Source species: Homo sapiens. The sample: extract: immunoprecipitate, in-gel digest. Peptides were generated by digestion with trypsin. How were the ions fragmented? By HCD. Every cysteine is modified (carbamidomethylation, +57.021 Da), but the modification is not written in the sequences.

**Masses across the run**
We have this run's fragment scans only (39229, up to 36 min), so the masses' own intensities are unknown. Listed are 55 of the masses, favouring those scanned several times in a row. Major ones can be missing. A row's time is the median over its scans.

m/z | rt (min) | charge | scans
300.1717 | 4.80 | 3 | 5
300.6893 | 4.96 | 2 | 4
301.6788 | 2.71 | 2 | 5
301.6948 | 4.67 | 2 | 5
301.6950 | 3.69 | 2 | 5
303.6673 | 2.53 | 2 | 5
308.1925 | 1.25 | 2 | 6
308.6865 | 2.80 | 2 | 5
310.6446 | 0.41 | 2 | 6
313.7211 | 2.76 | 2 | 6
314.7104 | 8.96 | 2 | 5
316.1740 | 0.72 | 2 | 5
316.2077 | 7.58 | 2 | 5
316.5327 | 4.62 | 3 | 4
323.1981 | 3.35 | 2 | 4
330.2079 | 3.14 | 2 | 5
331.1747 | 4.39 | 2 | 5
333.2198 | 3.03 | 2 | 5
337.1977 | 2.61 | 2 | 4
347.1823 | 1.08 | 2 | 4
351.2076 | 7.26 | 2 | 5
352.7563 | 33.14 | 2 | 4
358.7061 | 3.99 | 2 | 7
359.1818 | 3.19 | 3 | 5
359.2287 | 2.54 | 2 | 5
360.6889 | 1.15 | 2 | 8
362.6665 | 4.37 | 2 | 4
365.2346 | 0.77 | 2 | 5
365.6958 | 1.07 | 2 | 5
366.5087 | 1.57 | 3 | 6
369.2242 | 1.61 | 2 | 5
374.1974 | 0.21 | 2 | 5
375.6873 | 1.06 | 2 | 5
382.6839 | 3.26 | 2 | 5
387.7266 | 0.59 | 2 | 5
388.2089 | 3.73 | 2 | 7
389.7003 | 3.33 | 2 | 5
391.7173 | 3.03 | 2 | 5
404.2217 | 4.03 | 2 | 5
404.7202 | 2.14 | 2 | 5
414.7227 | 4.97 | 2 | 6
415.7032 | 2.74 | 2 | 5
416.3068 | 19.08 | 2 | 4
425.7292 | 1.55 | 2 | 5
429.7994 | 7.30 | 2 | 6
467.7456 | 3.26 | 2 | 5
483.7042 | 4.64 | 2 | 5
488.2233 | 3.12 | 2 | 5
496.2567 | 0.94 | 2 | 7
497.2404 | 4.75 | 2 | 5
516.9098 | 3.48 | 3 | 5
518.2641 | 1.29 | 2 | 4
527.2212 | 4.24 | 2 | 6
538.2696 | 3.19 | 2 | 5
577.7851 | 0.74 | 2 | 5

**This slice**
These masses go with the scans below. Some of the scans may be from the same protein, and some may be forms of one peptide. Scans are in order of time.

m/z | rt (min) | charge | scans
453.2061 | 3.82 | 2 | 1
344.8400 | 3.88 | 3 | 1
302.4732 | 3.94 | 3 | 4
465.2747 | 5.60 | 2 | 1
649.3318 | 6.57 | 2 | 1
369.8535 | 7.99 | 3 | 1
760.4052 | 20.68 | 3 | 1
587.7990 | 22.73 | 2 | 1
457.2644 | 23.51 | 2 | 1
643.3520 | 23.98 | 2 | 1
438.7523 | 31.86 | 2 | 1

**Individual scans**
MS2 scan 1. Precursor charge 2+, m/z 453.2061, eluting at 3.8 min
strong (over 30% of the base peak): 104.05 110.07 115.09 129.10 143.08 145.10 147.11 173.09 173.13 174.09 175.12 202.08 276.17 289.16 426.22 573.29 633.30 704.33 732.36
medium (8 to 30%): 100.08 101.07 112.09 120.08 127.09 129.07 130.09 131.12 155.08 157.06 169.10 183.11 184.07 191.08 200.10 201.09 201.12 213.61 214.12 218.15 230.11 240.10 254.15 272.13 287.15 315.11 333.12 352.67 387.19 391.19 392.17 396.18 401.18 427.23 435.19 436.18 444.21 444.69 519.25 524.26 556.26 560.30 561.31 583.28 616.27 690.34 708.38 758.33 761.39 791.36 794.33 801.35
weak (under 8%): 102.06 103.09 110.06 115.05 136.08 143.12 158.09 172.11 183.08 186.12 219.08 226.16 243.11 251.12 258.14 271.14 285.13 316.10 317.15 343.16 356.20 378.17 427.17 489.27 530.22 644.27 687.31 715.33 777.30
Best match: NSMFHNR
Estimated confidence: 99%
Could also be: -
Protein: Protein arginine N-methyltransferase 1 (PRMT1, Q99873)
Peak identities: 104.05 = imm. M, 110.07 = imm. H, 112.09 = imm. R-NH3, 120.08 = imm. F, 158.09 = y1-NH3, 174.09 = a2, 175.12 = y1, 184.07 = b2-H2O, 202.08 = b2, 287.15 = y4++, 289.16 = y2, 315.11 = b3-H2O, 316.10 = b3-NH3, 333.12 = b3, 352.67 = y5++, 396.18 = y6++, 426.22 = y3, 444.69 = parent-NH3++, 530.22 = int MFHN, 556.26 = y4-NH3, 573.29 = y4, 687.31 = y5-NH3, 704.33 = y5, 791.36 = y6
Likely interfering peptide: AAAEAAAEAK, charge 2, m/z 451.73; its peaks: 143.08 = b2, 147.11 = y1, 214.12 = b3, 218.15 = y2, 343.16 = b4, 489.27 = y5, 560.30 = y6

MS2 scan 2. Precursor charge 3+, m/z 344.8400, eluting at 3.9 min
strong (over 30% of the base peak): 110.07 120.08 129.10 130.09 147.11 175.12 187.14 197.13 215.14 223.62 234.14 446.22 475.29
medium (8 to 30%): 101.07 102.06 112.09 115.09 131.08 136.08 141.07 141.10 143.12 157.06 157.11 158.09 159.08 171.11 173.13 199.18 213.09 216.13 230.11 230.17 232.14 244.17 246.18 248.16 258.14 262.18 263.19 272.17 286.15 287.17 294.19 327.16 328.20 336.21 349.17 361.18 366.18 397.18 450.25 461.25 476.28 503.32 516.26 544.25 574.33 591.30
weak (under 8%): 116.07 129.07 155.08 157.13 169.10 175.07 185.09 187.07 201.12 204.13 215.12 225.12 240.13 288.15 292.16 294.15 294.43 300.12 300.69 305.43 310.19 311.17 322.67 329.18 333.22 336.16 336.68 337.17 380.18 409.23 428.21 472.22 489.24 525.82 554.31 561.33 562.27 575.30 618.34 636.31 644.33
Best match: KMHFQEGR
Estimated confidence: 98%
Could also be: -
Protein: Cdc42-interacting protein 4 (TRIP10, Q15642)
Peak identities: 101.07 = imm. Q, 102.06 = imm. E, 110.07 = imm. H, 112.09 = imm. R-NH3, 120.08 = imm. F, 157.11 = y1-H2O, 158.09 = y1-NH3, 175.12 = y1, 215.12 = y2-NH3, 232.14 = y2, 361.18 = y3, 380.18 = b3-NH3, 472.22 = y4-NH3, 489.24 = y4, 636.31 = y5

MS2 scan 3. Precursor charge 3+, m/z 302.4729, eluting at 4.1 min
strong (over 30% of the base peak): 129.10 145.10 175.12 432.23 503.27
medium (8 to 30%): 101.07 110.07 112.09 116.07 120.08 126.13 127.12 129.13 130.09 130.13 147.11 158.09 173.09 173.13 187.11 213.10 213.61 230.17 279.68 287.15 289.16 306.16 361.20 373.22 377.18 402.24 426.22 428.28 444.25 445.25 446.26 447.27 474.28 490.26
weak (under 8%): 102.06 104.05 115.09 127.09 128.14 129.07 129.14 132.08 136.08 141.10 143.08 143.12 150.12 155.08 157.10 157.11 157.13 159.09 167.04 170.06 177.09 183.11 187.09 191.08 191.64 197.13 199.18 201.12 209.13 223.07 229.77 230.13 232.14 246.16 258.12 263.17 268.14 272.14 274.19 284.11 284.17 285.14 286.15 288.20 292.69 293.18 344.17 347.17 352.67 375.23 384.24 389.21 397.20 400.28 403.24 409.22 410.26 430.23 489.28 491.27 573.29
The same neutral mass as scan 1, in a different charge state and at about the same time. Recurring here: scan 1's y1, y2, y3, y4, y4++ and y5++.
Best match: NSMFHNR
Estimated confidence: 98%
Could also be: -
Protein: Protein arginine N-methyltransferase 1 (PRMT1, Q99873)
Peak identities: 104.05 = imm. M, 110.07 = imm. H, 112.09 = imm. R-NH3, 120.08 = imm. F, 157.11 = y1-H2O, 158.09 = y1-NH3, 175.12 = y1, 213.61 = y3++, 272.14 = y2-NH3, 287.15 = y4++, 289.16 = y2, 352.67 = y5++, 426.22 = y3, 573.29 = y4

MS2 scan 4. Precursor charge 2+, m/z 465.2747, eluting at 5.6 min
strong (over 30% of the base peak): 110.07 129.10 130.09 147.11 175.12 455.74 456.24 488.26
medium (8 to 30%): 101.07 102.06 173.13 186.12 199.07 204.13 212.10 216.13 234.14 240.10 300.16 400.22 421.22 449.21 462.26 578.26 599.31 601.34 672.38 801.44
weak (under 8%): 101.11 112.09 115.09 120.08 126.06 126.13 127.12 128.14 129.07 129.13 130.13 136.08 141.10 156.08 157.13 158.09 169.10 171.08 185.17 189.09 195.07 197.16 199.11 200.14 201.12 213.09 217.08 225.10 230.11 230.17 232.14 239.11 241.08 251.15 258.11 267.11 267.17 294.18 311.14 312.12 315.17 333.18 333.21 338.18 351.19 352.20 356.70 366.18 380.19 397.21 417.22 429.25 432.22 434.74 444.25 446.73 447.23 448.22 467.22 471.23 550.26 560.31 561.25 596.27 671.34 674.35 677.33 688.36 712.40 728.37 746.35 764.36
Best match: KLQNLEGK
Estimated confidence: 90%
Could also be: -
Protein: ADP-ribosylation factor GTPase-activating protein 2 (ARFGAP2, Q8N6H7)
Peak identities: 101.07 = imm. Q, 101.11 = a1, 102.06 = imm. E, 129.10 = y1-H2O, 130.09 = y1-NH3, 147.11 = y1, 186.12 = y2-H2O, 204.13 = y2, 315.17 = y3-H2O, 333.18 = y3, 560.31 = y5, 671.34 = y6-NH3, 688.36 = y6, 801.44 = y7
Likely interfering peptide: ESLHEVSK, charge 2, m/z 464.74; its peaks: 217.08 = b2, 234.14 = y2, 333.21 = y3, 462.26 = y4, 467.22 = b4, 596.27 = b5, 599.31 = y5, 712.40 = y6

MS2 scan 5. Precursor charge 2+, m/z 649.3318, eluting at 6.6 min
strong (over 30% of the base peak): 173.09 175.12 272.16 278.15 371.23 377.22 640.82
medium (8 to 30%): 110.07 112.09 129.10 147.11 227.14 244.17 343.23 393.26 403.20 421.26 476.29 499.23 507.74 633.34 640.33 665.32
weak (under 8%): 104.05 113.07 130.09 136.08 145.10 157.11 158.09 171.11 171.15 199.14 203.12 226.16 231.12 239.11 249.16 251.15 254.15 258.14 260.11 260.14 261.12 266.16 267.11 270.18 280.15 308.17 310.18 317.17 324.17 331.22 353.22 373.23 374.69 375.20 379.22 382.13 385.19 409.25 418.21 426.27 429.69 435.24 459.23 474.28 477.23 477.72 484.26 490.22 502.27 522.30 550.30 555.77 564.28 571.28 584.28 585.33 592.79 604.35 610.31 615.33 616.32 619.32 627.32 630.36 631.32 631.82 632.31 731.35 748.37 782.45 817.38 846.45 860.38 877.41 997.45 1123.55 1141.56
Best match: LGIHEDSTNRR
Estimated confidence: 99%
Could also be: -
Protein: Heat shock protein HSP 90-beta (HSP90AB1, P08238)
Peak identities: 110.07 = imm. H, 112.09 = imm. R-NH3, 157.11 = y1-H2O, 158.09 = y1-NH3, 171.11 = b2, 175.12 = y1, 308.17 = y5-H2O++, 317.17 = y5++, 331.22 = y2, 374.69 = y6++, 382.13 = int HED, 393.26 = a4, 421.26 = b4, 459.23 = int STNR, 499.23 = y8-NH3++, 507.74 = y8++, 522.30 = a5, 550.30 = b5, 555.77 = y9-NH3++, 564.28 = y9++, 584.28 = y10-NH3++, 592.79 = y10++, 615.33 = y5-H2O, 616.32 = y5-NH3, 633.34 = y5, 640.33 = parent-H2O++, 640.82 = parent-NH3++, 665.32 = b6, 731.35 = y6-NH3, 748.37 = y6, 860.38 = y7-NH3, 877.41 = y7, 997.45 = y8-NH3, 1123.55 = b10

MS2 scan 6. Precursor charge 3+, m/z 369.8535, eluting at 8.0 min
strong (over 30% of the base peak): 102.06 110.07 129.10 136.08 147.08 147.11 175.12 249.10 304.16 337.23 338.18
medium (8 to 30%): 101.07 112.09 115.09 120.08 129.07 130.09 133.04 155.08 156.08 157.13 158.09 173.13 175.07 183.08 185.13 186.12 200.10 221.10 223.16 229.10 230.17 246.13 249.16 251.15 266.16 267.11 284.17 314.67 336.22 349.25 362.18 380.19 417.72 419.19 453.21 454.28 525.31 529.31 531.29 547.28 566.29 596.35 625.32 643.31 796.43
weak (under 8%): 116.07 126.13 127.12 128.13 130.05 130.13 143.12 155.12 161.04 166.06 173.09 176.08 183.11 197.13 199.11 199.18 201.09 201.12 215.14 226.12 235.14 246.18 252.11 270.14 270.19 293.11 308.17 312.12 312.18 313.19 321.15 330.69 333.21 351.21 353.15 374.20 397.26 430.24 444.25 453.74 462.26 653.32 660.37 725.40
Best match: CLSSLKDER
Estimated confidence: 99%
Could also be: -
Protein: 6-phosphogluconate dehydrogenase, decarboxylating (PGD, P52209)
Peak identities: 102.06 = imm. E, 112.09 = imm. R-NH3, 133.04 = a1, 158.09 = y1-NH3, 175.12 = y1, 246.13 = a2, 304.16 = y2, 330.69 = y5++, 374.20 = y6++, 417.72 = y7++, 419.19 = y3, 547.28 = y4, 660.37 = y5
Likely interfering peptide: LAQAEAAGLHK, charge 3, m/z 370.21; its peaks: 147.11 = y1, 185.13 = b2, 284.17 = y2, 313.19 = b3, 525.31 = y5, 596.35 = y6, 725.40 = y7, 796.43 = y8

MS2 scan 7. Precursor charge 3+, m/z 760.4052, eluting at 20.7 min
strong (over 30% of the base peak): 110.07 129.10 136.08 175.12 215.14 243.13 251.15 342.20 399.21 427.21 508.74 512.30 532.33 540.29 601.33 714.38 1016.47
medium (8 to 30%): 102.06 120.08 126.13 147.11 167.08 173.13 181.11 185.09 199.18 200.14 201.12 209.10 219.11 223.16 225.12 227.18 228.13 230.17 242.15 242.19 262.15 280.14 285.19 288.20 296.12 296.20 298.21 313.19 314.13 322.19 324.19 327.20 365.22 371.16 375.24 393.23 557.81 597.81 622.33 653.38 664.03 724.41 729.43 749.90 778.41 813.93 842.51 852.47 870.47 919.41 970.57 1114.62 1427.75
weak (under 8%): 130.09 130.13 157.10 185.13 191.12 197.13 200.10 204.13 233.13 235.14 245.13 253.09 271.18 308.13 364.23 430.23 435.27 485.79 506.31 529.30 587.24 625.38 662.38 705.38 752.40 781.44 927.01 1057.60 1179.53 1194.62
Best match: FAAHLIAGAPSEGSGALKPELSR
Estimated confidence: 90%
Could also be: -
Protein: Nucleolar complex protein 3 homolog (NOC3L, Q8WTT2)
Peak identities: 102.06 = imm. E, 110.07 = imm. H, 120.08 = imm. F, 157.10 = int PS-CO, 167.08 = int PS-H2O, 173.13 = int LS-CO, 175.12 = y1, 181.11 = int AH-CO, 185.09 = int PS, 185.13 = int IA, 191.12 = a2, 199.18 = int LI-CO, 200.10 = int AGA, 201.12 = int LS, 209.10 = int AH, 219.11 = b2, 223.16 = int HL-CO, 227.18 = int LI, 242.15 = int IAG, 242.19 = int LK, 245.13 = y2-NH3, 251.15 = int HL, 262.15 = y2, 280.14 = int AAH, 296.12 = int PSE-H2O, 298.21 = int LIA, 313.19 = int IAGA, 314.13 = int PSE, 322.19 = int AHL, 364.23 = int HLI, 365.22 = y6++, 371.16 = int PSEG, 375.24 = y3, 393.23 = int AAHL, 399.21 = a4, 427.21 = b4, 435.27 = int AHLI, 485.79 = y9++, 512.30 = a5, 529.30 = y10++, 540.29 = b5, 557.81 = y11++, 601.33 = y5, 622.33 = y12++, 625.38 = a6, 653.38 = b6, 664.03 = y20+++, 705.38 = y14-H2O++, 714.38 = y14++, 724.41 = b7, 729.43 = y6, 749.90 = y15++, 778.41 = y16++, 781.44 = b8, 813.93 = y17++, 842.51 = y7, 852.47 = b9, 870.47 = y18++, 927.01 = y19++, 970.57 = y9, 1057.60 = y10, 1114.62 = y11, 1427.75 = y14
Likely interfering peptide: ELVYPPDYNPEGK, charge 2, m/z 760.87; its peaks: 147.11 = y1, 204.13 = y2, 243.13 = b2, 342.20 = b3, 430.23 = y4, 919.41 = y8, 1016.47 = y9, 1179.53 = y10

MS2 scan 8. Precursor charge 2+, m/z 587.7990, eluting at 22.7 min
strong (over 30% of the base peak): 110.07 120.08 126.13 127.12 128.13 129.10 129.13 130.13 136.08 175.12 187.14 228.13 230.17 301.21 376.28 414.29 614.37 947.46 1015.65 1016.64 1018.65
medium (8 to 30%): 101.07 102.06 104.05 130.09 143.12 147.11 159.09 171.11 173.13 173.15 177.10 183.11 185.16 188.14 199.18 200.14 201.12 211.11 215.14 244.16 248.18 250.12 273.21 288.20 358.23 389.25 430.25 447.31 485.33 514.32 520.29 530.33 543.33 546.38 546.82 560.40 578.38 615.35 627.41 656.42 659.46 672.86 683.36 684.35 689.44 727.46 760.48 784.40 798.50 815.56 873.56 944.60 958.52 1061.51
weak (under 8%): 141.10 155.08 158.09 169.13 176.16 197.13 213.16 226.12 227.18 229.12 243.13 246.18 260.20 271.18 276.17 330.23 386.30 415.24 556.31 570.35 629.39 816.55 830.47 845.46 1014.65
Best match: INYTYMLTR
Estimated confidence: 99%
Could also be: -
Protein: NF-kappa-B-repressing factor (NKRF, O15226)
Peak identities: 104.05 = imm. M, 136.08 = imm. Y, 158.09 = y1-NH3, 175.12 = y1, 200.14 = a2, 211.11 = b2-NH3, 228.13 = b2, 276.17 = y2, 389.25 = y3, 520.29 = y4, 683.36 = y5, 784.40 = y6, 947.46 = y7, 1061.51 = y8

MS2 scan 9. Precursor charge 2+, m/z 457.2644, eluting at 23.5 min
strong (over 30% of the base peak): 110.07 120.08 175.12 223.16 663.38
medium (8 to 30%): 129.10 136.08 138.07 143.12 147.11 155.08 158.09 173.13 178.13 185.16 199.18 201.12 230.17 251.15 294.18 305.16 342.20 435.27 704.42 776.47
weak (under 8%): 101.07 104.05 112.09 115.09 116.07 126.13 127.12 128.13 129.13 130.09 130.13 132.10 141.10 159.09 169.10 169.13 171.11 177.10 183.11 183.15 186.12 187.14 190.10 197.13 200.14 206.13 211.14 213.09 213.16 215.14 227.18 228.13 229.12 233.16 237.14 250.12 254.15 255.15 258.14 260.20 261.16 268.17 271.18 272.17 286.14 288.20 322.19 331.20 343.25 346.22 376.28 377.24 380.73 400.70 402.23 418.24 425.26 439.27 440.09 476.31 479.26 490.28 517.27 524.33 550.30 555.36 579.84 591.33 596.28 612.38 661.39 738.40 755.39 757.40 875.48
Best match: HILDIFR
Estimated confidence: 99%
Could also be: -
Protein: Histone lysine demethylase PHF8 (PHF8, Q9UPP1)
Peak identities: 110.07 = imm. H, 112.09 = imm. R-NH3, 120.08 = imm. F, 158.09 = y1-NH3, 175.12 = y1, 199.18 = int IL-CO, 201.12 = int LD-CO, 223.16 = a2, 227.18 = int IL, 229.12 = int LD, 233.16 = int IF-CO, 251.15 = b2, 261.16 = int IF, 305.16 = y2-NH3, 322.19 = y2, 342.20 = int ILD, 346.22 = b3-H2O, 418.24 = y3-NH3, 435.27 = y3, 479.26 = b4, 550.30 = y4, 663.38 = y5, 776.47 = y6

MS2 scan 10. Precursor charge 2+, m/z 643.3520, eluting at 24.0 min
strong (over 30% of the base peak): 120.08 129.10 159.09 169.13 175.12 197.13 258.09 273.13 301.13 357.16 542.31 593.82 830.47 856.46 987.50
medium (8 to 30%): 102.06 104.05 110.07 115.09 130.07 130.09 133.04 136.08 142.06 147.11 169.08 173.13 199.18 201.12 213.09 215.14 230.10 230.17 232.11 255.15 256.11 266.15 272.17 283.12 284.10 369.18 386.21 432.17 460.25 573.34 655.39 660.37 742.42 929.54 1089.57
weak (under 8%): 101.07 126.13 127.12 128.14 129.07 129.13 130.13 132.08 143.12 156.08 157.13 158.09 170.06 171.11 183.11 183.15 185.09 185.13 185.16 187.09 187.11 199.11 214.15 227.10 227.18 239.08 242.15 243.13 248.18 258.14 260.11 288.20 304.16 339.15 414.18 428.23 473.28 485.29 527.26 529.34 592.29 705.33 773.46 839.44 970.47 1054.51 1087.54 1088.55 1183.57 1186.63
Best match: VPCVGLSIGVER
Estimated confidence: 99%
Could also be: -
Protein: Histidine--tRNA ligase, cytoplasmic (HARS1, P12081) (or a close relative)
Peak identities: 102.06 = imm. E, 133.04 = imm. C(cam), 158.09 = y1-NH3, 169.13 = a2, 175.12 = y1, 197.13 = b2, 304.16 = y2, 339.15 = b3-H2O, 357.16 = b3, 414.18 = int PCVG, 460.25 = y4, 527.26 = int PCVGL, 573.34 = y5, 593.82 = y11++, 660.37 = y6, 773.46 = y7, 830.47 = y8, 929.54 = y9, 1089.57 = y10, 1186.63 = y11

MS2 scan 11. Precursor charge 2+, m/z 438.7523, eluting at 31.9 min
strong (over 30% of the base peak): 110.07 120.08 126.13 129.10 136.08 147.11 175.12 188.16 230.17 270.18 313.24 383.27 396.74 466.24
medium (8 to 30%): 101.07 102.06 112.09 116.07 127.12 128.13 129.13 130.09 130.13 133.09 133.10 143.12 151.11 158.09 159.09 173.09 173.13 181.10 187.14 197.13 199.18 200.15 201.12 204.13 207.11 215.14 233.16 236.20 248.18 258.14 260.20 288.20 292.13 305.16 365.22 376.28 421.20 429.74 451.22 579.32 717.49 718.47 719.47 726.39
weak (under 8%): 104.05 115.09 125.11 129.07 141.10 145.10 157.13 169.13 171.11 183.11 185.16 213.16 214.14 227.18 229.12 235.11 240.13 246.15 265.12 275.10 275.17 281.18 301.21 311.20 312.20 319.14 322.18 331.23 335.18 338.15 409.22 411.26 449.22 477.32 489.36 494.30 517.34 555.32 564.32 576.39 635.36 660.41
Best match: no confident match

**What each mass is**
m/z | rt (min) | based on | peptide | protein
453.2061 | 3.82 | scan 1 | NSMFHNR | PRMT1
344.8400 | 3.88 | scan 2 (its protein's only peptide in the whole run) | KMHFQEGR | TRIP10 (rests on one peptide)
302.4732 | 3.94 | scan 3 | NSMFHNR | PRMT1
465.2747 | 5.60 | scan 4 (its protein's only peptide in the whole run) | KLQNLEGK | ARFGAP2 (rests on one peptide)
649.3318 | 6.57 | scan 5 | LGIHEDSTNRR | HSP90AB1
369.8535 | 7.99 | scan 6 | CLSSLKDER | PGD
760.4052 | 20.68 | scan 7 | FAAHLIAGAPSEGSGALKPELSR | NOC3L
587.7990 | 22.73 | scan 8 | INYTYMLTR | NKRF
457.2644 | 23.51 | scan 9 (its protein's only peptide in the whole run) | HILDIFR | PHF8 (rests on one peptide)
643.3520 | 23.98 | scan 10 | VPCVGLSIGVER | HARS1 (or a close relative)
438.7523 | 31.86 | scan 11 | unknown | -